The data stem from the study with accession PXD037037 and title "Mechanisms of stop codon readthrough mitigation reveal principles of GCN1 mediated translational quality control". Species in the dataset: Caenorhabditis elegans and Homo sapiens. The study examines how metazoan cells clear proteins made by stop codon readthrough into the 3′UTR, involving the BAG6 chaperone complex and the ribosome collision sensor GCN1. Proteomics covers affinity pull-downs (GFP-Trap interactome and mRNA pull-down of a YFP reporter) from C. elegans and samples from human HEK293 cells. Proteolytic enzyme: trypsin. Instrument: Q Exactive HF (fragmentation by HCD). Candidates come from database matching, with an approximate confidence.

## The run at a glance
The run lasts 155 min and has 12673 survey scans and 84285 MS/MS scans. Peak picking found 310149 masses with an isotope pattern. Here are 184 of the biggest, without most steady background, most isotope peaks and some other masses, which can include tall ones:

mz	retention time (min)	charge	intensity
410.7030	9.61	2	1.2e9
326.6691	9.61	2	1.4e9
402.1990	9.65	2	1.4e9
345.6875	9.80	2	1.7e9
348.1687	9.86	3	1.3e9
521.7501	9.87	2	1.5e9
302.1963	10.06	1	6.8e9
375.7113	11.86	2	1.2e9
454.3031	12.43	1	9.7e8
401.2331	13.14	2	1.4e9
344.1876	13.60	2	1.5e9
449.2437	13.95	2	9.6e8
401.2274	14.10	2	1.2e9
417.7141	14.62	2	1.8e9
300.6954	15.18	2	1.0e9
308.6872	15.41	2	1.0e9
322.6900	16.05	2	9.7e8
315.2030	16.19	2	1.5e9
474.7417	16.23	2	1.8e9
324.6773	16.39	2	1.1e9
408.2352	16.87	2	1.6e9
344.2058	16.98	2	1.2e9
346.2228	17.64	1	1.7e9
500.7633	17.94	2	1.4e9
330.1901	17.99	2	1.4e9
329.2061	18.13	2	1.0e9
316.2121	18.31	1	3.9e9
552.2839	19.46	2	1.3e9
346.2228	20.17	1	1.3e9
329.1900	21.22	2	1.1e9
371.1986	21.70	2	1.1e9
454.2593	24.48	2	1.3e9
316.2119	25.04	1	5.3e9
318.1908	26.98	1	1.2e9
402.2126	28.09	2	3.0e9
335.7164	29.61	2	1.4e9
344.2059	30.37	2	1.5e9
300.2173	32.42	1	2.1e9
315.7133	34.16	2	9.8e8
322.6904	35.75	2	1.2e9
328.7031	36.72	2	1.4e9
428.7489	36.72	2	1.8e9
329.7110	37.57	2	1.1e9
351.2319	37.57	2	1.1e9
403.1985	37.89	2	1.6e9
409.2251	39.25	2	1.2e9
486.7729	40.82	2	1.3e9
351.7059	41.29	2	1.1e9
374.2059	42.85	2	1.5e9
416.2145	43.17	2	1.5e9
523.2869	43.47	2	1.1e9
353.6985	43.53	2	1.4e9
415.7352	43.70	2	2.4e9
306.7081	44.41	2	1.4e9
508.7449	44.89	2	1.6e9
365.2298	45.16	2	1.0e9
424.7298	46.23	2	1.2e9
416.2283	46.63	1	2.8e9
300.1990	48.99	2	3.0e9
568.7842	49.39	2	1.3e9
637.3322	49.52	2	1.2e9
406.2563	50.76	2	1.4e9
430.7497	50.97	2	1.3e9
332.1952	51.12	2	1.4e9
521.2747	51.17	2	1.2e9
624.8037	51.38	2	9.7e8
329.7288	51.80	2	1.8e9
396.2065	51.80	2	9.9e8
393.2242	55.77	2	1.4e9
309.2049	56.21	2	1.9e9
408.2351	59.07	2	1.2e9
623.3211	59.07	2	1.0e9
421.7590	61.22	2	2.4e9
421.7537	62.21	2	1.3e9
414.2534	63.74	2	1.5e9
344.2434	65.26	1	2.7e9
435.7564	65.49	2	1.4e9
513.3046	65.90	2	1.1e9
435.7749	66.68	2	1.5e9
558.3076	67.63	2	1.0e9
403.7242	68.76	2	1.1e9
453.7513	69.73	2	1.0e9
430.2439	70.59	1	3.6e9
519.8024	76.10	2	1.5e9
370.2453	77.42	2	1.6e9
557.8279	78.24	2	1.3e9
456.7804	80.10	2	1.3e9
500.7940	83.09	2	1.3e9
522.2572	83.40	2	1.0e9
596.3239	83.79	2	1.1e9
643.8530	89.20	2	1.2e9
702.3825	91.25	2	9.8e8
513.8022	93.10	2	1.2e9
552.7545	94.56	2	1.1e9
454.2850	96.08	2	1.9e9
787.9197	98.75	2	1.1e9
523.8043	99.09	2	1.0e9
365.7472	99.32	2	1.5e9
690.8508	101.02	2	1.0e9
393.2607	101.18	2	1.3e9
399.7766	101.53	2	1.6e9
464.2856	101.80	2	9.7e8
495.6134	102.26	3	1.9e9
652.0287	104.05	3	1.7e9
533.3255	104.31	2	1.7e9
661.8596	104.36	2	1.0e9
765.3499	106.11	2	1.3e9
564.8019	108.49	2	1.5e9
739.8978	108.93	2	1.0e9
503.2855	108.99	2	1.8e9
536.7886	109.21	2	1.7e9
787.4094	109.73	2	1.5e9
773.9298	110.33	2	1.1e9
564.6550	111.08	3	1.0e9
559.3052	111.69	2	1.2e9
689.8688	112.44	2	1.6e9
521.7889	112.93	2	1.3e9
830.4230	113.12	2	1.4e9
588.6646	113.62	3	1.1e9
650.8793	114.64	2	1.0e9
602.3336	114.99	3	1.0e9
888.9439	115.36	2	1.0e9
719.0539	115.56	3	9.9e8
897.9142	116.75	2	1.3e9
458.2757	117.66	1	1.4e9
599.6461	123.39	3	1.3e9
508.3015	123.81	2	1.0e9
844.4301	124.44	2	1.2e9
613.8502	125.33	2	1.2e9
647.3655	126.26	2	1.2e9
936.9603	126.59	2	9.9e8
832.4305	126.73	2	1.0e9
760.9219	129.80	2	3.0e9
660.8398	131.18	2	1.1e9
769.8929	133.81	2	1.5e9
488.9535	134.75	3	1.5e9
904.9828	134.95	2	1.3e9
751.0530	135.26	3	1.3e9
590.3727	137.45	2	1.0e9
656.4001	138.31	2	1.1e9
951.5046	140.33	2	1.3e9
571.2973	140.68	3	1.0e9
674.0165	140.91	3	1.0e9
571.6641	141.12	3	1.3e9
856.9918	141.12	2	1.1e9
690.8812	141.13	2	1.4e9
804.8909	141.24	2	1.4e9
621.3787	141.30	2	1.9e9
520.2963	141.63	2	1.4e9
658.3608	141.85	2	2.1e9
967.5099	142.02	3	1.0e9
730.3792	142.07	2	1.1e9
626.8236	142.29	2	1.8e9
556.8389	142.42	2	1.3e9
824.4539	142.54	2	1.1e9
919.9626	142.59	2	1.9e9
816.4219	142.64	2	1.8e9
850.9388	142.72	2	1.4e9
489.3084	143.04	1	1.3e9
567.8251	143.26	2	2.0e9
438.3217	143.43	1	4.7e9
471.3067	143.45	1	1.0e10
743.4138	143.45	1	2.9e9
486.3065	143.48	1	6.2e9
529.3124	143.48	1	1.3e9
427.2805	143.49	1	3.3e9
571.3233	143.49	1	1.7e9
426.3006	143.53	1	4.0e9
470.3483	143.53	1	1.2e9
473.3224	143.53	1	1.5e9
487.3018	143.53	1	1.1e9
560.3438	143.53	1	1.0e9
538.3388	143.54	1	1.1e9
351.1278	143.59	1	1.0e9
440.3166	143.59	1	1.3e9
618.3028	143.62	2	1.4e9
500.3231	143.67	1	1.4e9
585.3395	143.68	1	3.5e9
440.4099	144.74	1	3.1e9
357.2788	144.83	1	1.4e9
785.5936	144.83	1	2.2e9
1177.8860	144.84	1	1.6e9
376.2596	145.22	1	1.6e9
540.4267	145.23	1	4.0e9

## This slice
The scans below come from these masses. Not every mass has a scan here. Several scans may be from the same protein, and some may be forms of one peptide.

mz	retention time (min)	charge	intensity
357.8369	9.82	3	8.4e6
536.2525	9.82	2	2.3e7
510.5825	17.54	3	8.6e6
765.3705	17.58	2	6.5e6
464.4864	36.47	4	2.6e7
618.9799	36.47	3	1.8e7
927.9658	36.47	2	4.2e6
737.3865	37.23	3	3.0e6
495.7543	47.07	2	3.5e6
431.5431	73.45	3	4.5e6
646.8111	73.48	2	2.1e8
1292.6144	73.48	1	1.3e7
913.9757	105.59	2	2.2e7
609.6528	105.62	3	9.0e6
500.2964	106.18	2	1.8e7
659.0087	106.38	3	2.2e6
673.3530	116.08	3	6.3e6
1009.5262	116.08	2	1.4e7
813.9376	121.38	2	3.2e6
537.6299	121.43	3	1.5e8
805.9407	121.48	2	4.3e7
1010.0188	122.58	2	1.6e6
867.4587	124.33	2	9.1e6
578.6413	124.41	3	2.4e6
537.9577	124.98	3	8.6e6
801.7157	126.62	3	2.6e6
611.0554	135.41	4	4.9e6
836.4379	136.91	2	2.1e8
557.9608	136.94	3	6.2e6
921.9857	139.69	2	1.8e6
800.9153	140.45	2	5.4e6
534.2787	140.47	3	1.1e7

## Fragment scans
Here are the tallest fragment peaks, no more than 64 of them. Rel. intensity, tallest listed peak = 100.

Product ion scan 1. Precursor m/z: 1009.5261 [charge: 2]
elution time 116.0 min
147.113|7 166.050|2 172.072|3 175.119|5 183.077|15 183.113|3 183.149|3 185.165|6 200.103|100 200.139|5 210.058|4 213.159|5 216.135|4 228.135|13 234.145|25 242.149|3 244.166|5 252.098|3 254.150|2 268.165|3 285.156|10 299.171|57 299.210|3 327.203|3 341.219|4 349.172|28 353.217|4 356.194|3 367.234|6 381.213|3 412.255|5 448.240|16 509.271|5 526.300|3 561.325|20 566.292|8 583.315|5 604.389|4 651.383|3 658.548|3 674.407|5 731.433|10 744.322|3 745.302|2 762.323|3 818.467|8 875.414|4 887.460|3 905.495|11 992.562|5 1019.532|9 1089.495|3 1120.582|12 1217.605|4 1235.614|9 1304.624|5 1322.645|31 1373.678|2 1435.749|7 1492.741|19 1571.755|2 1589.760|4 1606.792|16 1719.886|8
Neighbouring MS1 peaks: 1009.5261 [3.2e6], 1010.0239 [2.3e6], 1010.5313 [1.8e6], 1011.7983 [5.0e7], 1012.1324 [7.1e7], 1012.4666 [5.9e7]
Proposed peptide: AQVLNGLSDTNSSGLLVDSK
Match probability: 99%
Source protein: Guanyl-specific ribonuclease pgl-1 (pgl-1, Q9TZQ3)
Peak labels: y1+ +K (147.11); y2+ +S (234.15); y3+ +D (349.17); y4+ +V (448.24); y5+ +L (561.33); y6+ +L (674.41); y7+ +G (731.43); y8+ +S (818.47); y9+ +S (905.50); y10+ +N (1019.53); y11+ +T (1120.58); y12+ +D (1235.61); y13+ +S (1322.65); y15+ +GL (1492.74); y16+ +N (1606.79); y17+ +L (1719.89); b2+ +AQ (200.10); b3+ +V (299.17); b4+ +L (412.26); b5+ +N (526.30); b6+ +G (583.32); y2-H2O+ (216.14); y12-H2O+ (1217.61); y13-H2O+ (1304.62); y16-NH3+ (1589.76); b2-NH3+ (183.08); b5-NH3+ (509.27); b6-NH3+ (566.29); internal NG (172.07); internal VL-CO (185.17); internal QV-CO (200.14); internal VL (213.16); internal QV (228.14); internal LNG (285.16); internal VLN (327.20); internal QVL (341.22)

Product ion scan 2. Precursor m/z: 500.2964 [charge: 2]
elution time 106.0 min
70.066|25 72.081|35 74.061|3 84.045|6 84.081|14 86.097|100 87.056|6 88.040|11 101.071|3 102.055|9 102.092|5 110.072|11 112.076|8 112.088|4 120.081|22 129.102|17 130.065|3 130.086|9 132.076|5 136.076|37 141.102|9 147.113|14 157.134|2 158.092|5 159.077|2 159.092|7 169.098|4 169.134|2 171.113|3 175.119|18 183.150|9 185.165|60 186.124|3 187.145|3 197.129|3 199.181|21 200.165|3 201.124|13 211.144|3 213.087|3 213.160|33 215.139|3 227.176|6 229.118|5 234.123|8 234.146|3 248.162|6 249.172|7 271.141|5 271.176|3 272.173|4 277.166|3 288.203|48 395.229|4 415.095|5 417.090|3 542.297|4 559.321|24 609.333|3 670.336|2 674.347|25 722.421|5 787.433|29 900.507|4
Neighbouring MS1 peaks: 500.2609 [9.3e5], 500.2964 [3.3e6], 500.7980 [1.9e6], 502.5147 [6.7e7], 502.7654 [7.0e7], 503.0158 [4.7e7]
Proposed peptide: VLIDGVDLR
Match probability: 99%
Source protein: ABC-type xenobiotic transporter (pgp-2, A0A0K3AQN5)
Peak labels: y1+ +R (175.12); y2+ +L (288.20); y5+ +GVD (559.32); y6+ +D (674.35); y7+ +I (787.43); b2+ +VL (213.16); y1-NH3+ (158.09); y2-NH3+ (271.18); y5-NH3+ (542.30); a2+ (185.17); internal LI-CO (199.18); internal ID-CO (201.12); internal LI (227.18); internal ID (229.12); Imm-V (72.08); Imm-L/I (86.10); Imm-D (88.04); Imm-R-NH3 (112.09)

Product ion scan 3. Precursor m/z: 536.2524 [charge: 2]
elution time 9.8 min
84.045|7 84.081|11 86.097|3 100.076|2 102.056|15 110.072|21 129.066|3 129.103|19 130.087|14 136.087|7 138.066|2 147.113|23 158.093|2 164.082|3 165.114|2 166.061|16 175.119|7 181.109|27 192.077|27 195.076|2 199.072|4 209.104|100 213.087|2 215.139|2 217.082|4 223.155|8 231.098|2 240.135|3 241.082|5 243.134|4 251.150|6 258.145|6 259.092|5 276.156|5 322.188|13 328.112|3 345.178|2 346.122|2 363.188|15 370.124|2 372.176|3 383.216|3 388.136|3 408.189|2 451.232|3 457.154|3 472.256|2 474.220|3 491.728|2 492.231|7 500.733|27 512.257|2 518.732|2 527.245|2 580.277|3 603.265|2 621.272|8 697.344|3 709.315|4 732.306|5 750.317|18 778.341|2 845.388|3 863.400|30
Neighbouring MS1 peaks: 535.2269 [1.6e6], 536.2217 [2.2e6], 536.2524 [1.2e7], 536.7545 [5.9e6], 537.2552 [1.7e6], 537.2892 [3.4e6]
Proposed peptide: AHIEEESEK
Match probability: 99%
Source protein: LDL receptor repeat-containing protein egg-2 (egg-2, Q21629)
Peak labels: y1+ +K (147.11); y2+ +E (276.16); y3+ +S (363.19); y4+ +E (492.23); y5+ +E (621.27); y6+ +E (750.32); y7+ +I (863.40); y8++ +H (500.73); b2+ +AH (209.10); b3+ +I (322.19); b4+ +E (451.23); b5+ +E (580.28); b6+ +E (709.32); y1-H2O+ (129.10); y1-NH3+ (130.09); y2-H2O+ (258.15); y3-H2O+ (345.18); y4-H2O+ (474.22); y5-H2O+ (603.27); y6-H2O+ (732.31); y7-H2O+ (845.39); y8-H2O++ (491.73); b7-H2O+ (778.34); a2+ (181.11); precursor-H2O++ (527.25); internal ES-H2O (199.07); internal IE-CO (215.14); internal ES (217.08); internal HI-CO (223.16); internal EE-CO (231.10); internal EE-H2O (241.08); internal IE (243.13); internal HI (251.15); internal EE (259.09); internal EES-H2O (328.11); internal EES (346.12); internal EEE-H2O (370.12); internal IEE (372.18); internal EEE (388.14); Imm-E-H2O (84.05); Imm-K-NH3 (84.08); Imm-L/I (86.10); Imm-E (102.06); Imm-H (110.07)

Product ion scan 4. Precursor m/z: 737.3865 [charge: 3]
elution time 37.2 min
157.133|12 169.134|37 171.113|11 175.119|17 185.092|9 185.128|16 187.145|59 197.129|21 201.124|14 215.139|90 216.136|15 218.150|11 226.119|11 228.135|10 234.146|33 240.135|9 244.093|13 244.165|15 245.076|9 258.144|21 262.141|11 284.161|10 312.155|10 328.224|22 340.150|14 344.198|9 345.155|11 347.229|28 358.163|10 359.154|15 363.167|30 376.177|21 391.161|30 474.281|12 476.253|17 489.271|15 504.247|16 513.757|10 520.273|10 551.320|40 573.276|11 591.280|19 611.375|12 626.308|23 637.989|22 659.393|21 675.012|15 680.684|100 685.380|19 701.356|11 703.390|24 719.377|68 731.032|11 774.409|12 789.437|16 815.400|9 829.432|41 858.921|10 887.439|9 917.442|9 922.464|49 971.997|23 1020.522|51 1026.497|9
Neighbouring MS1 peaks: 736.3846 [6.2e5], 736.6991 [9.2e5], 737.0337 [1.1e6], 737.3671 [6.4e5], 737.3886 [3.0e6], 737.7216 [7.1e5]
Proposed peptide: AVPVADLRHPQHDDERVQK
Match probability: 90%
Source protein: Cytochrome b-c1 complex subunit Rieske, mitochondrial (isp-1, O44512)
Peak labels: y6+ (774.41); y8+ +HD (1026.50); y8++ (513.76); y10++ +PQ (626.31); y13++ +LRH (829.43); y15++ +AD (922.46); y16++ +V (972.00); y17++ +P (1020.52); y17+++ (680.68); b2+ +AV (171.11); y2-NH3+ (258.14)

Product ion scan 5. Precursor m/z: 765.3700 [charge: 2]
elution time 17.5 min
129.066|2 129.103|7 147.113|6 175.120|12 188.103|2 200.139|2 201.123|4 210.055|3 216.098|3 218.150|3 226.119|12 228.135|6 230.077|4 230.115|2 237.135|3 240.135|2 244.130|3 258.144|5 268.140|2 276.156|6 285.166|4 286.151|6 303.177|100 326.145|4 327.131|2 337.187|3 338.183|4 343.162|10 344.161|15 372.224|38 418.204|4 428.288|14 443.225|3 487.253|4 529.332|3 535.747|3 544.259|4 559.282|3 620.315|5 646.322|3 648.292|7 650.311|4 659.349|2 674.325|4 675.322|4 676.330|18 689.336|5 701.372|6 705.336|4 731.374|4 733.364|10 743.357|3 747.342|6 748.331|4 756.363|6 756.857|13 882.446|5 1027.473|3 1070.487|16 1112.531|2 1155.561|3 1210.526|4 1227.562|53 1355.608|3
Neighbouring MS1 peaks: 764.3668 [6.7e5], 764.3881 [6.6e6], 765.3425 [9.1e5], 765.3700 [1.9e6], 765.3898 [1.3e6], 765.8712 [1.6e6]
Proposed peptide: NTQVPARDTEDQR
Match probability: 99%
Source protein: Cytochrome b-c1 complex subunit Rieske, mitochondrial (isp-1, O44512)
Peak labels: y1+ +R (175.12); y2+ +Q (303.18); y3+ +D (418.20); y5+ +TE (648.29); y9++ (544.26); b2+ +NT (216.10); b3+ +Q (344.16); b4+ +V (443.23); b8+ (882.45); b10+ +TE (1112.53); b11+ +D (1227.56); b12+ +Q (1355.61); y2-H2O+ (285.17); y2-NH3+ (286.15); y9-NH3+ (1070.49); y9-NH3++ (535.75); b3-H2O+ (326.15); b3-NH3+ (327.13); b11-NH3+ (1210.53); a2+ (188.10); precursor-H2O++ (756.36); precursor-NH3++ (756.86); internal QV-CO (200.14); internal QV (228.14); internal TQ (230.12)

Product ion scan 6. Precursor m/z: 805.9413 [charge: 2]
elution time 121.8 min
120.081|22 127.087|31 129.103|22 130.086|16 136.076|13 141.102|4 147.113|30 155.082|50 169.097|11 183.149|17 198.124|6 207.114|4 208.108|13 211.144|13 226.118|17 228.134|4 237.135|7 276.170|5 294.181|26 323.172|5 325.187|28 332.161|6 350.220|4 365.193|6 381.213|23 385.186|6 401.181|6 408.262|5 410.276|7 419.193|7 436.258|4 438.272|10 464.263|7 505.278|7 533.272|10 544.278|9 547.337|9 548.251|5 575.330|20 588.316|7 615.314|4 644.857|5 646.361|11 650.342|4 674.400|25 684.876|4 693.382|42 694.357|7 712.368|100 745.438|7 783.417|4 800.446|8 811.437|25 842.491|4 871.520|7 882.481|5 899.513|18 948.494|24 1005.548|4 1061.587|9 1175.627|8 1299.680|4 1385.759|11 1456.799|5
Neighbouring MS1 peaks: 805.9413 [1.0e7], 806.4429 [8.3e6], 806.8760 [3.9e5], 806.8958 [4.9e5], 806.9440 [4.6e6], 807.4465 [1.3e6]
Proposed peptide: GPAPLNLHVPAYSFK
Match probability: 99%
Source protein: Cytochrome b-c1 complex subunit Rieske, mitochondrial (isp-1, O44512)
Peak labels: y1+ +K (147.11); y2+ +F (294.18); y3+ +S (381.21); y4+ +Y (544.28); y5+ +A (615.31); y6+ +P (712.37); y7+ +V (811.44); y8+ +H (948.49); y9+ +L (1061.59); y10+ +N (1175.63); y10++ (588.32); y11++ +L (644.86); y12+ +P (1385.76); y12++ (693.38); y13+ +A (1456.80); b2+ +GP (155.08); b3+ +A (226.12); b4+ +P (323.17); b5+ +L (436.26); b8+ +NLH (800.45); b9+ +V (899.51); y1-H2O+ (129.10); y1-NH3+ (130.09); y2-H2O+ (276.17); y6-H2O+ (694.36); y12-NH3++ (684.88); b3-H2O+ (208.11); b6-NH3+ (533.27); b7-NH3+ (646.36); b8-NH3+ (783.42); b9-NH3+ (882.48); b13-H2O+ (1299.68); b13-H2O++ (650.34); a2+ (127.09); a3+ (198.12); a5+ (408.26); a9+ (871.52); internal PA-CO (141.10); internal PA (169.10); internal PL-CO (183.15); internal PL (211.14); internal LN (228.13); internal HV (237.14); internal PLN (325.19); internal PAY (332.16); internal LHV (350.22); internal NLH (365.19); internal PAYS (419.19); internal PLNL (438.27); internal NLHV (464.26); internal PLNLH (575.33); internal PLNLHV (674.40); Imm-F (120.08); Imm-Y (136.08)

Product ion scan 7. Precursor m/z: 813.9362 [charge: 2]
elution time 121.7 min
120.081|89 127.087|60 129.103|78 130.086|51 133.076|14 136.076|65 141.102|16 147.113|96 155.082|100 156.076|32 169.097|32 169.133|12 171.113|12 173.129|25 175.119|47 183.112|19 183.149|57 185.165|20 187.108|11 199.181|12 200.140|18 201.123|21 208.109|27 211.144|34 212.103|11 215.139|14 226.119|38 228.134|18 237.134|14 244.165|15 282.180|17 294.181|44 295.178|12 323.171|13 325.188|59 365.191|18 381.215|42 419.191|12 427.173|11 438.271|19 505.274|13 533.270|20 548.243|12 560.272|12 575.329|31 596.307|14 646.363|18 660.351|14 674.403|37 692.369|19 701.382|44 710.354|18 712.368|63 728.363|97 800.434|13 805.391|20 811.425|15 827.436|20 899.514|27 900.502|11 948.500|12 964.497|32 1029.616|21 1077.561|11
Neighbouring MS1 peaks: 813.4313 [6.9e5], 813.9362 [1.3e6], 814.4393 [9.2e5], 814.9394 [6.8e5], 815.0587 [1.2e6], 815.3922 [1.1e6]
Compared with scan 6, the neutral mass is about 15.99 Da heavier. Shared peaks include that scan's b2+, b3+, b4+, b8+, b9+, y1+, y2+ and y3+. Shifted by that mass, divided by the ion's charge: scan 6's y6+ to 728.36, y7+ to 827.44, y8+ to 964.50, y9+ to 1077.56, y10++ to 596.31.
Proposed peptide: GPAPLNLHVP[+15.9949]AYSFK
Match probability: 55%
Source protein: Cytochrome b-c1 complex subunit Rieske, mitochondrial (isp-1, O44512), if the peptide is right
Peak labels: y1+ +K (147.11); y2+ +F (294.18); y3+ +S (381.22); y6+ +P[+15.9949]AY (728.36); y7+ +V (827.44); y8+ +H (964.50); y9+ +L (1077.56); y10++ +N (596.31); y12++ +PL (701.38); b2+ +GP (155.08); b3+ +A (226.12); b4+ +P (323.17); b8+ (800.43); b9+ +V (899.51); y1-H2O+ (129.10); y1-NH3+ (130.09); y6-H2O+ (710.35); y12-H2O++ (692.37); b3-H2O+ (208.11); b6-NH3+ (533.27); b7-NH3+ (646.36); a2+ (127.09); a4+ (295.18); internal PA-CO (141.10); internal PA (169.10); internal PL-CO (183.15); internal LN-CO (200.14); internal PL (211.14); internal LN (228.13); internal HV (237.13); internal APL (282.18); internal PLN (325.19); internal NLH (365.19); internal PLNL (438.27); internal PLNLH (575.33); internal PLNLHV (674.40); Imm-F (120.08); Imm-Y (136.08)

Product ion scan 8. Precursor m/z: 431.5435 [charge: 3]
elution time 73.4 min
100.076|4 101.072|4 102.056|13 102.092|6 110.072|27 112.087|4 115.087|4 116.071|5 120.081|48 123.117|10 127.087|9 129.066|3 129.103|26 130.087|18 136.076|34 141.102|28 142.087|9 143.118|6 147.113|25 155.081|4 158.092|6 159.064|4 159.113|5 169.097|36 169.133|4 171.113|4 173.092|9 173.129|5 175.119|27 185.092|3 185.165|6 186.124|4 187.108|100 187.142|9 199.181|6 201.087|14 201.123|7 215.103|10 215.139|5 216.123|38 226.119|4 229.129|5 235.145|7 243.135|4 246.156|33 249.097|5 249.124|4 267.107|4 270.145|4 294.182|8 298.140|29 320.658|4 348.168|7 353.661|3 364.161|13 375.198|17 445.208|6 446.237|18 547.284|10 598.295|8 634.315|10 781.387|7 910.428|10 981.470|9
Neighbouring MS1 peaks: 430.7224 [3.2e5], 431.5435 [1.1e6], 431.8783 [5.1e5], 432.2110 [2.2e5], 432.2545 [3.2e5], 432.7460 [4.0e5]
Proposed peptide: DVPAEFSTAEAR
Match probability: 99%
Source protein: Cytochrome b-c1 complex subunit Rieske, mitochondrial (isp-1, O44512)
Peak labels: y1+ +R (175.12); y2+ +A (246.16); y3+ +E (375.20); y4+ +A (446.24); y5+ +T (547.28); y6+ +S (634.32); y7+ +F (781.39); y8+ +E (910.43); y9+ +A (981.47); b2+ +DV (215.10); y1-NH3+ (158.09); y2-NH3+ (229.13); a2+ (187.11); internal PAE (298.14); internal PAEF (445.21); Imm-E (102.06); Imm-R-NH3 (112.09); Imm-F (120.08)

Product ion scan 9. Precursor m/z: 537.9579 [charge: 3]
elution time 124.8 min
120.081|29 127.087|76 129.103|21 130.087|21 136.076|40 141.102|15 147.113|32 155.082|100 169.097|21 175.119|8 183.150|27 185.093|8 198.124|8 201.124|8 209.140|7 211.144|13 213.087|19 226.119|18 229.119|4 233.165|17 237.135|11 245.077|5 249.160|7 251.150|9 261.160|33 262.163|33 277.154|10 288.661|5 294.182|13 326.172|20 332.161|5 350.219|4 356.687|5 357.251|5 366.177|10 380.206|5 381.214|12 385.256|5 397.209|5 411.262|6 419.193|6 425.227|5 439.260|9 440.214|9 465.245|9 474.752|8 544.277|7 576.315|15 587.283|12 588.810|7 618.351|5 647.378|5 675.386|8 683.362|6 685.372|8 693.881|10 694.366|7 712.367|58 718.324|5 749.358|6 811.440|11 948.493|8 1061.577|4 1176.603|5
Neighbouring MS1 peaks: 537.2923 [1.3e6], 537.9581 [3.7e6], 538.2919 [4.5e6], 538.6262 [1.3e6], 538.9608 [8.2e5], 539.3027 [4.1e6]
Relative to scan 6, this peptide measures about 0.98 Da heavier. Shared peaks include that scan's y1+, y2+, y3+, y4+, y6+, y7+, y8+ and y9+. Moved by the same mass, divided by the ion's charge: scan 6's y10+ to 1176.60, y10++ to 588.81, y12++ to 693.88.
Proposed peptide: GPAPLN[+0.9840]LHVPAYSFK
Match probability: 99%
Source protein: Cytochrome b-c1 complex subunit Rieske, mitochondrial (isp-1, O44512)
Peak labels: y1+ +K (147.11); y2+ +F (294.18); y3+ +S (381.21); y4+ +Y (544.28); y6+ +PA (712.37); y6++ (356.69); y7+ +V (811.44); y8+ +H (948.49); y8++ (474.75); y9+ +L (1061.58); y10+ +N[+0.9840] (1176.60); y10++ (588.81); y12++ +PL (693.88); b2+ +GP (155.08); b3+ +A (226.12); y1-H2O+ (129.10); y1-NH3+ (130.09); y2-NH3+ (277.15); a2+ (127.09); a3+ (198.12); internal PA-CO (141.10); internal PA (169.10); internal PL-CO (183.15); internal LN[+0.9840]-CO (201.12); internal HV-CO (209.14); internal PL (211.14); internal LN[+0.9840] (229.12); internal HV (237.14); internal LH (251.15); internal PLN[+0.9840] (326.17); internal PAY (332.16); internal LHV (350.22); internal N[+0.9840]LH (366.18); internal APLN[+0.9840] (397.21); internal PAYS (419.19); internal N[+0.9840]LHV (465.25); internal PLN[+0.9840]LH (576.32); internal PLN[+0.9840]LHV (675.39); Imm-F (120.08); Imm-Y (136.08)

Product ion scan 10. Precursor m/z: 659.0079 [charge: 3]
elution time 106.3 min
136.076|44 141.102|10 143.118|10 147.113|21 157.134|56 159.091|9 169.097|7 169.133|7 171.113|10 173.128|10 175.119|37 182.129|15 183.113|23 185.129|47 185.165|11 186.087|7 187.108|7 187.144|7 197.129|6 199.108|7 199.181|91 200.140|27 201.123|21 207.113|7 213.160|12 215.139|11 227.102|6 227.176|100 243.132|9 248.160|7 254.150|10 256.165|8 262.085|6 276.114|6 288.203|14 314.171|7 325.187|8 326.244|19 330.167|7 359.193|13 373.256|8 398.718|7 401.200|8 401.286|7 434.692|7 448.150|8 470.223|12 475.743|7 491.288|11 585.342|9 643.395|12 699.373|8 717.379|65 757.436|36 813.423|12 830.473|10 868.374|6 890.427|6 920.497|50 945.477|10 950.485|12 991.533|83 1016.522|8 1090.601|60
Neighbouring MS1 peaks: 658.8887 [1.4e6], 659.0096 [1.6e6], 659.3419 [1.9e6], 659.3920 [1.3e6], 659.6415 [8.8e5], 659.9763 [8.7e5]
Proposed peptide: ALASIEINM[+15.9949]ADIPEGK[+58.0055]TK
Match probability: 70%
Source protein: Cytochrome b-c1 complex subunit Rieske, mitochondrial (isp-1, O44512), if the peptide is right
Peak labels: y1+ +K (147.11); y2+ +T (248.16); y4+ +GK[+58.0055] (491.29); y6+ +PE (717.38); y6++ (359.19); y7+ +I (830.47); y8+ +D (945.48); y9+ +A (1016.52); b2+ +AL (185.13); b3+ +A (256.17); y6-H2O+ (699.37); y7-NH3+ (813.42); b4-H2O+ (325.19); a2+ (157.13); internal SIE (330.17); internal ASIE (401.20); internal NM[+15.9949]AD (448.15); internal PEGK[+58.0055] (470.22)

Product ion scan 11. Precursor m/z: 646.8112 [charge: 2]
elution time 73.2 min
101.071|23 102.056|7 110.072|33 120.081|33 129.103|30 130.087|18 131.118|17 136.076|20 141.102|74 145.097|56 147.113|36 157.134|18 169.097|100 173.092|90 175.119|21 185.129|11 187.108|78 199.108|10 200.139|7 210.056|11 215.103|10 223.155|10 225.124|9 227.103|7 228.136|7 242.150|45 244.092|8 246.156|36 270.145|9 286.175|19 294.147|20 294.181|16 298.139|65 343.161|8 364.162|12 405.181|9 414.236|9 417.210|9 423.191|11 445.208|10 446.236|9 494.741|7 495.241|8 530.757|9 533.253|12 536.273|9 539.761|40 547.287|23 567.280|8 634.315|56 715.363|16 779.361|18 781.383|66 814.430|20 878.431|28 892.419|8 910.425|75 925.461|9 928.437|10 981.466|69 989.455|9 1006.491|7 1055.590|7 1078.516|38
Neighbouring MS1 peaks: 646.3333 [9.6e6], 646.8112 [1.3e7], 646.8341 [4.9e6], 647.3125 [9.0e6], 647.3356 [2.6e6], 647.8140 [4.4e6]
The same neutral mass as scan 8, in a different charge state and at about the same time. Recurring here: scan 8's y1+, y2+, y4+, y5+, y6+, y7+, y8+ and y9+.
Proposed peptide: DVPAEFSTAEAR
Match probability: 99%
Source protein: Cytochrome b-c1 complex subunit Rieske, mitochondrial (isp-1, O44512)
Peak labels: y1+ +R (175.12); y2+ +A (246.16); y4+ +AE (446.24); y5+ +T (547.29); y6+ +S (634.32); y7+ +F (781.38); y8+ +E (910.43); y9+ +A (981.47); y10+ +P (1078.52); y10++ (539.76); b2+ +DV (215.10); y8-H2O+ (892.42); y10-H2O++ (530.76); b3-H2O+ (294.15); a2+ (187.11); internal PAE (298.14); internal PAEF (445.21); Imm-E (102.06); Imm-F (120.08)
Probably co-isolated: TALQVNELEM[+15.9949]K (2+, m/z 646.33): y1+ (147.11); b2+ (173.09); b3+ (286.18); b4+ (414.24); y3+ (423.19); y4+ (536.27); y6+ (779.36); y7+ (878.43); y8+ (1006.49)

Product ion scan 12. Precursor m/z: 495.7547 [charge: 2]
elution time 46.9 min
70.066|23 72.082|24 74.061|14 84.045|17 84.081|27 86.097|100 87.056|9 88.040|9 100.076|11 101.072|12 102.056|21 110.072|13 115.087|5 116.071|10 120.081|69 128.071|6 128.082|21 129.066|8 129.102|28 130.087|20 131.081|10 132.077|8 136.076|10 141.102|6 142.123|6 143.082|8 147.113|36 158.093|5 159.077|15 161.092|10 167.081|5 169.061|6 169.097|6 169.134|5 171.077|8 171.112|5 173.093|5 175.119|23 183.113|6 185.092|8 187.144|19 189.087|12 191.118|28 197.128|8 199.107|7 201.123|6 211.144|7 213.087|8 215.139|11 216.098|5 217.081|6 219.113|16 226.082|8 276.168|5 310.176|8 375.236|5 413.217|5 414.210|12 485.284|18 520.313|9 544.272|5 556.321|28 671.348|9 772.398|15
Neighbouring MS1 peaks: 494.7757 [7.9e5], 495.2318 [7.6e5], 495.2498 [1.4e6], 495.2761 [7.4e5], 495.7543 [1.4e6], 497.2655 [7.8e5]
Proposed peptide: FATDAPNVR
Match probability: 99%
Source protein: ABC-type xenobiotic transporter (pgp-2, A0A0K3AQN5)
Peak labels: y1+ +R (175.12); y4+ +PNV (485.28); y5+ +A (556.32); y6+ +D (671.35); y7+ +T (772.40); b2+ +FA (219.11); y1-NH3+ (158.09); y8-H2O++ (413.22); a2+ (191.12); Imm-P (70.07); Imm-V (72.08); Imm-T (74.06); Imm-N (87.06); Imm-D (88.04); Imm-F (120.08)

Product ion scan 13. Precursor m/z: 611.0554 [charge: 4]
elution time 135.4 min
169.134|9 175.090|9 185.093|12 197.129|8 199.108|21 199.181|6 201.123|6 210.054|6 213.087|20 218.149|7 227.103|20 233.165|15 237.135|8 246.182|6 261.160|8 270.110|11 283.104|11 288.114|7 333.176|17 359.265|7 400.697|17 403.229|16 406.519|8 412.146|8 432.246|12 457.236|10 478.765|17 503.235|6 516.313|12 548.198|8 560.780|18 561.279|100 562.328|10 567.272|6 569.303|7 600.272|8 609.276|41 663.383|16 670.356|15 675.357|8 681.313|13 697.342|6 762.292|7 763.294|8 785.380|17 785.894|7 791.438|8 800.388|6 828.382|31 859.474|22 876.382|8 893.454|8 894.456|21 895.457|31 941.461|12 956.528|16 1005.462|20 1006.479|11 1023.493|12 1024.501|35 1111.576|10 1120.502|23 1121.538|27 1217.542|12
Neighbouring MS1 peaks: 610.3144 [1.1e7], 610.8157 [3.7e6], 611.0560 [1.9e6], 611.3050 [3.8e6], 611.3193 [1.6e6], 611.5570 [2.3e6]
Proposed peptide: MANIHNFILGLPDGYDTHVGEK
Match probability: 99%
Source protein: ABC-type xenobiotic transporter (pgp-2, A0A0K3AQN5)
Peak labels: y3+ +GEK (333.18); y4+ +V (432.25); y5+ +H (569.30); y6+ +T (670.36); y7+ +D (785.38); y9+ +GY (1005.46); y9++ (503.24); y10+ +D (1120.50); y11+ +P (1217.54); y11++ (609.28); y11+++ (406.52); b5+ (567.27); b6+ +N (681.31); b7+ +F (828.38); b8+ +I (941.46); b10+ +LG (1111.58); y11-H2O++ (600.27); a2+ (175.09); a7+ (800.39); internal PDG (270.11); internal PDGYD (548.20)

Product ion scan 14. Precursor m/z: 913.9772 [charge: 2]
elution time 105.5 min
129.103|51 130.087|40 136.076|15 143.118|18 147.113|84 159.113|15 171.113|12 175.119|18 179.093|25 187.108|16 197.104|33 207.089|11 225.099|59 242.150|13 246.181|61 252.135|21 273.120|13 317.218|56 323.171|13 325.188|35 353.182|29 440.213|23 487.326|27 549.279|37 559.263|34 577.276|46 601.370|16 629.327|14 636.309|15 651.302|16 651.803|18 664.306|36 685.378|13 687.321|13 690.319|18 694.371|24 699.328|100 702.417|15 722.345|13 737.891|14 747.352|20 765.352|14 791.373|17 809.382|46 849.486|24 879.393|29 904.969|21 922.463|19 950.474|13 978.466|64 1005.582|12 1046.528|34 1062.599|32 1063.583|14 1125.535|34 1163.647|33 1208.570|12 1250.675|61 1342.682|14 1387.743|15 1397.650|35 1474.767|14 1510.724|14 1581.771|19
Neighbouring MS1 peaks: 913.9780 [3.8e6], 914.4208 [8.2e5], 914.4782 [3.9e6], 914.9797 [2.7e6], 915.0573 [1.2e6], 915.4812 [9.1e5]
Proposed peptide: [-17.0265]-QAAVSHSTGGVFTNGLAVK
Match probability: 99%
Source protein: Cytochrome b-c1 complex subunit Rieske, mitochondrial (isp-1, O44512)
Peak labels: y1+ +K (147.11); y2+ +V (246.18); y3+ +A (317.22); y5+ +GL (487.33); y6+ +N (601.37); y7+ +T (702.42); y8+ +F (849.49); y10+ +GV (1005.58); y11+ +G (1062.60); y12+ +T (1163.65); y13+ +S (1250.68); y14+ +H (1387.74); y14++ (694.37); y15+ +S (1474.77); y15++ (737.89); b4+ (353.18); b5+ +S (440.21); b6+ +H (577.28); b7+ +S (664.31); b8+ +T (765.35); b10+ +GG (879.39); b11+ +V (978.47); b12+ +F (1125.54); b15+ +TNG (1397.65); b15++ (699.33); b16+ +L (1510.72); b17+ +A (1581.77); y1-H2O+ (129.10); y1-NH3+ (130.09); b6-H2O+ (559.26); b8-H2O+ (747.35); b13-H2O+ (1208.57); b15-H2O++ (690.32); a4+ (325.19); a6+ (549.28); a7+ (636.31); a11+ (950.47); precursor-H2O++ (904.97); internal AV-CO (143.12); internal VS-CO (159.11); internal AV (171.11); internal VS (187.11); internal SH-CO (197.10); internal SH-H2O (207.09); internal SH (225.10); internal AAV (242.15); internal TNG (273.12)

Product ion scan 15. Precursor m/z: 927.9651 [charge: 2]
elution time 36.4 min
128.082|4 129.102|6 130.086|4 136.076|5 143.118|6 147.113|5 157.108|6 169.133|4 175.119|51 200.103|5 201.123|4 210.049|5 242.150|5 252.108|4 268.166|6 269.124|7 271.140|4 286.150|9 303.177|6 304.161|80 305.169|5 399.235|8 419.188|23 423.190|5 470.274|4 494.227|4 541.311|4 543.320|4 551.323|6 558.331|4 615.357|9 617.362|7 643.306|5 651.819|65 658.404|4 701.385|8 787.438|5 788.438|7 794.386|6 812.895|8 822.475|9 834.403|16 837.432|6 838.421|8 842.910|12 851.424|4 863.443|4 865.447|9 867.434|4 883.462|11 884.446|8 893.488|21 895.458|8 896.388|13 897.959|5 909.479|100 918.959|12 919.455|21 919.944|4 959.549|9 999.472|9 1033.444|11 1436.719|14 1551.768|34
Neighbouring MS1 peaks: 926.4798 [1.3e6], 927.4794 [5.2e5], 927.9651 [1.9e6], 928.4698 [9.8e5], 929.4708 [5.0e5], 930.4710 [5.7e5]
Relative to scan 4, this peptide measures about 355.22 Da lighter. Shifted by that mass, divided by the ion's charge: scan 4's y6+ to 419.19 (y3+ here), y13++ to 651.82 (y10++ here), y16++ to 794.39 (y13++ here), y17++ to 842.91 (y14++ here).
Proposed peptide: AVPVADLRHPQHDDER
Match probability: 99%
Source protein: Cytochrome b-c1 complex subunit Rieske, mitochondrial (isp-1, O44512)
Peak labels: y1+ +R (175.12); y2+ +E (304.16); y3+ +D (419.19); y7+ (896.39); y8+ +H (1033.44); y10++ +LR (651.82); y13++ +VAD (794.39); y14++ +P (842.91); b3+ +AVP (268.17); b9+ (959.55); b14+ (1551.77); y1-H2O+ (157.11); y2-H2O+ (286.15); y10-NH3++ (643.31); y14-NH3++ (834.40); a2+ (143.12); precursor-H2O++ (918.96); precursor-NH3++ (919.46)

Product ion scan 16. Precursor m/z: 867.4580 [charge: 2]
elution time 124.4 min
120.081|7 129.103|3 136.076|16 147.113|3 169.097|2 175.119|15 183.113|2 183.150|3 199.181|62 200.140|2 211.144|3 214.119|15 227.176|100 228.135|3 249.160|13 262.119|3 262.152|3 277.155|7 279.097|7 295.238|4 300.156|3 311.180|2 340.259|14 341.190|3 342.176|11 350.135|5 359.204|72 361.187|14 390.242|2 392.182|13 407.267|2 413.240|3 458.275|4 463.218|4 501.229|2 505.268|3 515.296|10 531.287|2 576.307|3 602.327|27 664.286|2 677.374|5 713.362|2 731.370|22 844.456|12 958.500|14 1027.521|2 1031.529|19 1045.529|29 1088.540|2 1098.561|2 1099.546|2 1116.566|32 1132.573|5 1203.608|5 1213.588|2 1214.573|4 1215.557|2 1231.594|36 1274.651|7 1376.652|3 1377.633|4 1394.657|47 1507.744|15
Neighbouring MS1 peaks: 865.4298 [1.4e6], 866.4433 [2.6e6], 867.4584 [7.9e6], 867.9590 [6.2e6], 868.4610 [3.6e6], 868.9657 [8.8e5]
Proposed peptide: VNFVAATPAADNVAAFR
Match probability: 99%
Source protein: Cytochrome b-c1 complex subunit Rieske, mitochondrial (isp-1, O44512)
Peak labels: y1+ +R (175.12); y6+ (677.37); y10+ (1031.53); y11+ +T (1132.57); y12+ +A (1203.61); y13+ +A (1274.65); b2+ +VN (214.12); b3+ +F (361.19); b5+ +VA (531.29); b6+ +A (602.33); Imm-F (120.08)

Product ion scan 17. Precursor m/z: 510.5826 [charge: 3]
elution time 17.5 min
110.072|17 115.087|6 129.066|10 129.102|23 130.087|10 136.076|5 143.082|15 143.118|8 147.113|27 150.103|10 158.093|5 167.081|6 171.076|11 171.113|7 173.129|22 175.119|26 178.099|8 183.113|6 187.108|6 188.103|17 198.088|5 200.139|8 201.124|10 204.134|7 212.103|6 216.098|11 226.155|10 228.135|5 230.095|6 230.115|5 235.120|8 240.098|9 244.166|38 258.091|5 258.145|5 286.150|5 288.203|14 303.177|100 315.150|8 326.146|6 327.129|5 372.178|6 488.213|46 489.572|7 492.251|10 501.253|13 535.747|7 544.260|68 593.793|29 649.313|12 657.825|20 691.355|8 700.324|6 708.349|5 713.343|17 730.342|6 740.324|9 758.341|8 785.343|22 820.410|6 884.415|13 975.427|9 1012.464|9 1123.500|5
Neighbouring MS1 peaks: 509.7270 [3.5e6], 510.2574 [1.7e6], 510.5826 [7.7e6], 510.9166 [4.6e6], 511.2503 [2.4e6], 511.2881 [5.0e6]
Same neutral mass as scan 5, at another charge and at about the same time. The peaks in common include scan 5's b2+, y1+, y2+ and y9++.
Proposed peptide: NTQVPARDTEDQR
Match probability: 99%
Source protein: Cytochrome b-c1 complex subunit Rieske, mitochondrial (isp-1, O44512)
Peak labels: y1+ +R (175.12); y2+ +Q (303.18); y9++ (544.26); y10++ +V (593.79); y11++ +Q (657.83); y12++ +T (708.35); b2+ +NT (216.10); b9++ (492.25); y1-NH3+ (158.09); y2-NH3+ (286.15); y9-NH3++ (535.75); y11-NH3++ (649.31); b2-H2O+ (198.09); b3-H2O+ (326.15); b3-NH3+ (327.13); a2+ (188.10)

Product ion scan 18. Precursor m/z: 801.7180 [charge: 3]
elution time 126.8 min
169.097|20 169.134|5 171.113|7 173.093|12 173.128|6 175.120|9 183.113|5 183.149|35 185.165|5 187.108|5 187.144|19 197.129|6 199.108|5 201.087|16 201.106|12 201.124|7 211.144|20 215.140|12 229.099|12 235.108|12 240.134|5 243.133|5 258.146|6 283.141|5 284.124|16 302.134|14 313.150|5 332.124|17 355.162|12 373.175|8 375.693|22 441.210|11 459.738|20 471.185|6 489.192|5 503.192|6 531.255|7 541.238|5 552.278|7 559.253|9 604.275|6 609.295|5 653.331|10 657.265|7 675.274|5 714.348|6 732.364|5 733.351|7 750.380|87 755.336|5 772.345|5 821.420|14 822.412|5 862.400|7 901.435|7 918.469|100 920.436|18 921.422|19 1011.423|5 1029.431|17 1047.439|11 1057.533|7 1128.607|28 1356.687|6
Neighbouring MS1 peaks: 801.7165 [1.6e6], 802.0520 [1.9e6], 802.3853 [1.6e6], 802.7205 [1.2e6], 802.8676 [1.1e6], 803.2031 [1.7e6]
Proposed peptide: AETAWGSGDATPMPLPAPTNQYK
Match probability: 99%
Source protein: Guanyl-specific ribonuclease pgl-1 (pgl-1, Q9TZQ3)
Peak labels: y4+ (552.28); y5+ +T (653.33); y6+ +P (750.38); y6++ (375.69); y7+ +A (821.42); y8+ +P (918.47); y8++ (459.74); y10+ +PL (1128.61); y12+ +PM (1356.69); y15++ +DAT (822.41); b2+ +AE (201.09); b3+ +T (302.13); b4+ +A (373.18); b5+ +W (559.25); b11+ (1047.44); y6-H2O+ (732.36); y6-NH3+ (733.35); y8-NH3+ (901.44); b3-H2O+ (284.12); b4-H2O+ (355.16); b5-H2O+ (541.24); b11-H2O+ (1029.43); a2+ (173.09); a5+ (531.26); internal PA (169.10); internal TP-CO (171.11); internal PL-CO (183.15); internal TP (199.11); internal PM-CO (201.11); internal PL (211.14); internal PM (229.10); internal PTN (313.15); internal PTNQ (441.21); internal PTNQY (604.28)

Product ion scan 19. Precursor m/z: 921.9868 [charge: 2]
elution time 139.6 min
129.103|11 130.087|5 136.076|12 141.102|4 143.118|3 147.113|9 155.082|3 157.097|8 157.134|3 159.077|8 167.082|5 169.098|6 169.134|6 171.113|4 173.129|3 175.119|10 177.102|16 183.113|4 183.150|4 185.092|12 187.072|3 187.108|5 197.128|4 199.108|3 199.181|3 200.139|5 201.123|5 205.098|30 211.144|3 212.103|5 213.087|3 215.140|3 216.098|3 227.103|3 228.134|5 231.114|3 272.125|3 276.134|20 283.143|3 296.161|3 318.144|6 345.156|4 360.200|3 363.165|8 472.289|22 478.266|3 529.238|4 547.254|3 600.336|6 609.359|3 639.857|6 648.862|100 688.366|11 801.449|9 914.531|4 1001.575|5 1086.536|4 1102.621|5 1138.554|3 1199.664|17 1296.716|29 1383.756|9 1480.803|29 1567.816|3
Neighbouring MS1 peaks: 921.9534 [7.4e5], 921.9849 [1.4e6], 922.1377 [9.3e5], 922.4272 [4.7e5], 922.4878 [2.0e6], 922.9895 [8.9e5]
Proposed peptide: GFASPSPPTSLLSEPLSR
Match probability: 99%
Source protein: Poly(A) RNA polymerase gld-2 (gld-2, O17087)
Peak labels: y1+ +R (175.12); y4+ +PLS (472.29); y6+ +SE (688.37); y7+ +L (801.45); y8+ +L (914.53); y10+ +TS (1102.62); y11+ +P (1199.66); y11++ (600.34); y12+ +P (1296.72); y12++ (648.86); y13+ +S (1383.76); y14+ +P (1480.80); b2+ +GF (205.10); b3+ +A (276.13); b4+ +S (363.17); b6+ +PS (547.25); y12-H2O++ (639.86); b4-H2O+ (345.16); b6-H2O+ (529.24); a2+ (177.10); internal SP-CO (157.10); internal AS (159.08); internal SP-H2O (167.08); internal PT-CO (171.11); internal SL-CO (173.13); internal SL-H2O (183.11); internal PL-CO (183.15); internal SP (185.09); internal PT (199.11); internal SL (201.12); internal PL (211.14); internal EP (227.10); internal SPS (272.13); internal PPT (296.16); internal PPTSLL (609.36)

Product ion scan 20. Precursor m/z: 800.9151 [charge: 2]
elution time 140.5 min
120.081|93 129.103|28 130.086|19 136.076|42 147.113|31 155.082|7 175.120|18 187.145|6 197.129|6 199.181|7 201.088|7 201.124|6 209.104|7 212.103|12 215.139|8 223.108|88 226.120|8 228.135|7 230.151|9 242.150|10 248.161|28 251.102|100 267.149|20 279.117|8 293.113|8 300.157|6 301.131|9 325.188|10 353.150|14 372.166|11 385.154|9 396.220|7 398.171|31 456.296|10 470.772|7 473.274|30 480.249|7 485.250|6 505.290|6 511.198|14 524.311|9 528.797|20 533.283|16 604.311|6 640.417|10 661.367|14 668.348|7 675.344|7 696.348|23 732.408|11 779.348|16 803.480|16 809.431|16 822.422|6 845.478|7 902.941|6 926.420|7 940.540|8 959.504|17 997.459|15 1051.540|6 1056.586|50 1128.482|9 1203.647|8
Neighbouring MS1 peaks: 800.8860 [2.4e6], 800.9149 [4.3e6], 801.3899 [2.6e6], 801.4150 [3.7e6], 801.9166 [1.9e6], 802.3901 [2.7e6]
Proposed peptide: SYFFPNLAHYITK
Match probability: 99%
Source protein: Guanyl-specific ribonuclease pgl-1 (pgl-1, Q9TZQ3)
Peak labels: y1+ +K (147.11); y2+ +T (248.16); y4+ +YI (524.31); y5+ +H (661.37); y6+ +A (732.41); y9+ +PNL (1056.59); y9++ (528.80); y10+ +F (1203.65); b2+ +SY (251.10); b3+ +F (398.17); y1-H2O+ (129.10); y1-NH3+ (130.09); y2-H2O+ (230.15); a2+ (223.11); internal IT-CO (187.15); internal IT-H2O (197.13); internal AH (209.10); internal PN (212.10); internal IT (215.14); internal NL (228.14); internal HY (301.13); internal PNL (325.19); internal AHY (372.17); internal LAHY (485.25); internal PNLAH (533.28); internal PNLAHY (696.35); Imm-F (120.08); Imm-Y (136.08)

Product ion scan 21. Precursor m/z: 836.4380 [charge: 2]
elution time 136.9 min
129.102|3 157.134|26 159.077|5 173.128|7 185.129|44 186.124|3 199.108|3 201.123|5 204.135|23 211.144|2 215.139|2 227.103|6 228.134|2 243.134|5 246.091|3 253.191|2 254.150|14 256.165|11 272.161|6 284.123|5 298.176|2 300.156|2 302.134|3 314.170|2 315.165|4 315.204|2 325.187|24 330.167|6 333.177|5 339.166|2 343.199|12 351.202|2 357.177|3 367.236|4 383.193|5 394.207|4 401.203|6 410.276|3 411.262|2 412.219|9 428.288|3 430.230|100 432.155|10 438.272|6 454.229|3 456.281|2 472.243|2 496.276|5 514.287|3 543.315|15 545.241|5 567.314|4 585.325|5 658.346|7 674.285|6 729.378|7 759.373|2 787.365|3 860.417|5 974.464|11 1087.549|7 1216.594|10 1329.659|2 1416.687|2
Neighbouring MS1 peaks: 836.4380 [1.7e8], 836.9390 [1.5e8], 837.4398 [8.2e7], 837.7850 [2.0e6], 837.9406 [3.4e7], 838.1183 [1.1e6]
Proposed peptide: ALASIEINMADIPEGK
Match probability: 99%
Source protein: Cytochrome b-c1 complex subunit Rieske, mitochondrial (isp-1, O44512)
Peak labels: y2+ +GK (204.14); y3+ +E (333.18); y4+ +P (430.23); y5+ +I (543.32); y6+ +D (658.35); y7+ +A (729.38); y8+ +M (860.42); y9+ +N (974.46); y10+ +I (1087.55); y11+ +E (1216.59); b2+ +AL (185.13); b3+ +A (256.17); b4+ +S (343.20); b5+ +I (456.28); b6+ +E (585.33); y1-H2O+ (129.10); y2-H2O+ (186.12); y3-H2O+ (315.17); y4-H2O+ (412.22); b4-H2O+ (325.19); b5-H2O+ (438.27); b6-H2O+ (567.31); a2+ (157.13); a4+ (315.20); a5+ (428.29); internal AS (159.08); internal SI-CO (173.13); internal PE-CO (199.11); internal SI (201.12); internal IP (211.14); internal IE-CO (215.14); internal PE (227.10); internal IN (228.13); internal IE (243.13); internal NM (246.09); internal LAS-H2O (254.15); internal LAS (272.16); internal PEG (284.12); internal ADI (300.16); internal SIE (330.17); internal EIN-H2O (339.17); internal EIN (357.18); internal ASIE (401.20); internal NMAD (432.16)

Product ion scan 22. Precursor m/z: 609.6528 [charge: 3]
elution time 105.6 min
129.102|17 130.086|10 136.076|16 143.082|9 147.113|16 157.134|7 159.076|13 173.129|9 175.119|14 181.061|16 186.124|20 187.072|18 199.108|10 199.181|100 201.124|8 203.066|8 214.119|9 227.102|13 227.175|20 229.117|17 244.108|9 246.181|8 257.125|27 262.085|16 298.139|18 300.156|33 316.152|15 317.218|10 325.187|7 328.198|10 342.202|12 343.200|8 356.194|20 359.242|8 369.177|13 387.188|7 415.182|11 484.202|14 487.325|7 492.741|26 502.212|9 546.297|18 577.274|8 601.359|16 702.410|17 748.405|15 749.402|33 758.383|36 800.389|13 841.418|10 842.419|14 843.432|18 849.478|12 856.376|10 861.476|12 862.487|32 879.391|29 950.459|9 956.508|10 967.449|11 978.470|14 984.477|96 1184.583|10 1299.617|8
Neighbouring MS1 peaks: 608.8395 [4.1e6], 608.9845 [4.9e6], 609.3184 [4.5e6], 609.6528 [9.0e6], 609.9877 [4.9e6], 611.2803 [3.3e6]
Same neutral mass as scan 14, at another charge and at about the same time. Shared peaks include scan 14's b11+, y1+, y2+, y3+, y5+, y6+, y7+ and y8+.
Proposed peptide: [-17.0265]-QAAVSHSTGGVFTNGLAVK
Match probability: 90%
Source protein: Cytochrome b-c1 complex subunit Rieske, mitochondrial (isp-1, O44512)
Peak labels: y1+ +K (147.11); y2+ +V (246.18); y3+ +A (317.22); y5+ +GL (487.33); y6+ +N (601.36); y7+ +T (702.41); y8+ +F (849.48); b6+ (577.27); b10+ (879.39); b11+ +V (978.47); y1-H2O+ (129.10); y1-NH3+ (130.09); y7-NH3++ (343.20)

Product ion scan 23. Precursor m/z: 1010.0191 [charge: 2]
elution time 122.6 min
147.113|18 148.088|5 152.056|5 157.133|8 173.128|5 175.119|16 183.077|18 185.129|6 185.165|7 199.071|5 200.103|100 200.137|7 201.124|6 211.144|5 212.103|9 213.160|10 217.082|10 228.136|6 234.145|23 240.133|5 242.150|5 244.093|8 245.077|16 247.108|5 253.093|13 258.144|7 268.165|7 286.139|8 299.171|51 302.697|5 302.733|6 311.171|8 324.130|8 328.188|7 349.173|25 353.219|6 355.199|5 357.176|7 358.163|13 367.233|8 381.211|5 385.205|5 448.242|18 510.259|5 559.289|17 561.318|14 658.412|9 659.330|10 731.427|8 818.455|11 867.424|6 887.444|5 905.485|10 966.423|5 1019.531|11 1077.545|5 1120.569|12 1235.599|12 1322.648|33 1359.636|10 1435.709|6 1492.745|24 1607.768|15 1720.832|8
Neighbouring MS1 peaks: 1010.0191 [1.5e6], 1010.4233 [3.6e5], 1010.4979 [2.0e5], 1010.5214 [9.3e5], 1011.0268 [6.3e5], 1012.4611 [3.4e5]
Relative to scan 1, this peptide measures about 0.99 Da heavier. Recurring here: scan 1's y7+, y8+, y9+, y10+, y11+, y12+, y13+ and y15+. Shifted by that mass: scan 1's y16+ to 1607.77.
Proposed peptide: AQVLN[+0.9840]GLSDTNSSGLLVDSK
Match probability: 99%
Source protein: Guanyl-specific ribonuclease pgl-1 (pgl-1, Q9TZQ3)
Peak labels: y1+ +K (147.11); y2+ +S (234.15); y3+ +D (349.17); y4+ +V (448.24); y5+ +L (561.32); y7+ +GL (731.43); y8+ +S (818.46); y9+ +S (905.49); y10+ +N (1019.53); y11+ +T (1120.57); y12+ +D (1235.60); y13+ +S (1322.65); y14+ +L (1435.71); y15+ +G (1492.75); y16+ +N[+0.9840] (1607.77); y17+ +L (1720.83); b2+ +AQ (200.10); b3+ +V (299.17); b2-NH3+ (183.08); b5-NH3+ (510.26); internal LS-CO (173.13); internal VL-CO (185.17); internal DT-H2O (199.07); internal LS (201.12); internal VL (213.16); internal DT (217.08); internal GLS-H2O (240.13); internal GLS (258.14); internal LN[+0.9840]G (286.14); internal VLN[+0.9840] (328.19); internal VLN[+0.9840]G (385.21)

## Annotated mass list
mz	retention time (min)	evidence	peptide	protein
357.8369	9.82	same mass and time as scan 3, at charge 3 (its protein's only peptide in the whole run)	AHIEEESEK	egg-2 (rests on one peptide)
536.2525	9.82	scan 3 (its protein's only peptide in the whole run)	AHIEEESEK	egg-2 (rests on one peptide)
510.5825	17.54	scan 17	NTQVPARDTEDQR	isp-1
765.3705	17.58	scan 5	NTQVPARDTEDQR	isp-1
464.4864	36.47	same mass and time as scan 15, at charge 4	AVPVADLRHPQHDDER	isp-1
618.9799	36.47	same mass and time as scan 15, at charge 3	AVPVADLRHPQHDDER	isp-1
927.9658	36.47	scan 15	AVPVADLRHPQHDDER	isp-1
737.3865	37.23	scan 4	AVPVADLRHPQHDDERVQK	isp-1
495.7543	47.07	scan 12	FATDAPNVR	pgp-2
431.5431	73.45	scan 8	DVPAEFSTAEAR	isp-1
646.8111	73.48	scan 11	DVPAEFSTAEAR	isp-1
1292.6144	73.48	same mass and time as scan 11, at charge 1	DVPAEFSTAEAR	isp-1
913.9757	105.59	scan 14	[-17.0265]-QAAVSHSTGGVFTNGLAVK	isp-1
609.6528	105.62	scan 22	[-17.0265]-QAAVSHSTGGVFTNGLAVK	isp-1
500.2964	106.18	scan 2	VLIDGVDLR	pgp-2
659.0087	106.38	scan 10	ALASIEINM[+15.9949]ADIPEGK[+58.0055]TK (uncertain)	isp-1, if the peptide is right
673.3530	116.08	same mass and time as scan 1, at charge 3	AQVLNGLSDTNSSGLLVDSK	pgl-1
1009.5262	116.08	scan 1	AQVLNGLSDTNSSGLLVDSK	pgl-1
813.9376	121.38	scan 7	GPAPLNLHVP[+15.9949]AYSFK (uncertain)	isp-1, if the peptide is right
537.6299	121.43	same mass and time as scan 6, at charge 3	GPAPLNLHVPAYSFK	isp-1
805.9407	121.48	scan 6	GPAPLNLHVPAYSFK	isp-1
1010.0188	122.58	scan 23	AQVLN[+0.9840]GLSDTNSSGLLVDSK	pgl-1
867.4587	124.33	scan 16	VNFVAATPAADNVAAFR	isp-1
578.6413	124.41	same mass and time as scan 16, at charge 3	VNFVAATPAADNVAAFR	isp-1
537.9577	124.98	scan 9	GPAPLN[+0.9840]LHVPAYSFK	isp-1
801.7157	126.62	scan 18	AETAWGSGDATPMPLPAPTNQYK	pgl-1
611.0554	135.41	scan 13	MANIHNFILGLPDGYDTHVGEK	pgp-2
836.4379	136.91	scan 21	ALASIEINMADIPEGK	isp-1
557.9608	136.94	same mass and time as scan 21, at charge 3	ALASIEINMADIPEGK	isp-1
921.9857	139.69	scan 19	GFASPSPPTSLLSEPLSR	gld-2
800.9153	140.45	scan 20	SYFFPNLAHYITK	pgl-1
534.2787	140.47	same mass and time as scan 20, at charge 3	SYFFPNLAHYITK	pgl-1

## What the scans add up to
- Scans 1, 18, 20 and 23: 3 peptides of Guanyl-specific ribonuclease pgl-1 (pgl-1, Q9TZQ3). These scans cover residues 16-28, 491-510 and 626-648 of its 730 residues.
- Scans 2, 12 and 13: 3 peptides of ABC-type xenobiotic transporter (pgp-2, A0A0K3AQN5). These scans cover residues 458-466, 837-845 and 1167-1188 of its 1296 residues.
- Scans 4, 5, 6, 8, 9, 11, 14, 15, 16, 17, 21 and 22: 8 peptides of Cytochrome b-c1 complex subunit Rieske, mitochondrial (isp-1, O44512). These scans cover residues 22-69, 98-110, 149-164, 190-208 and 253-267 of its 276 residues. Scans 7 and 10 may belong here too.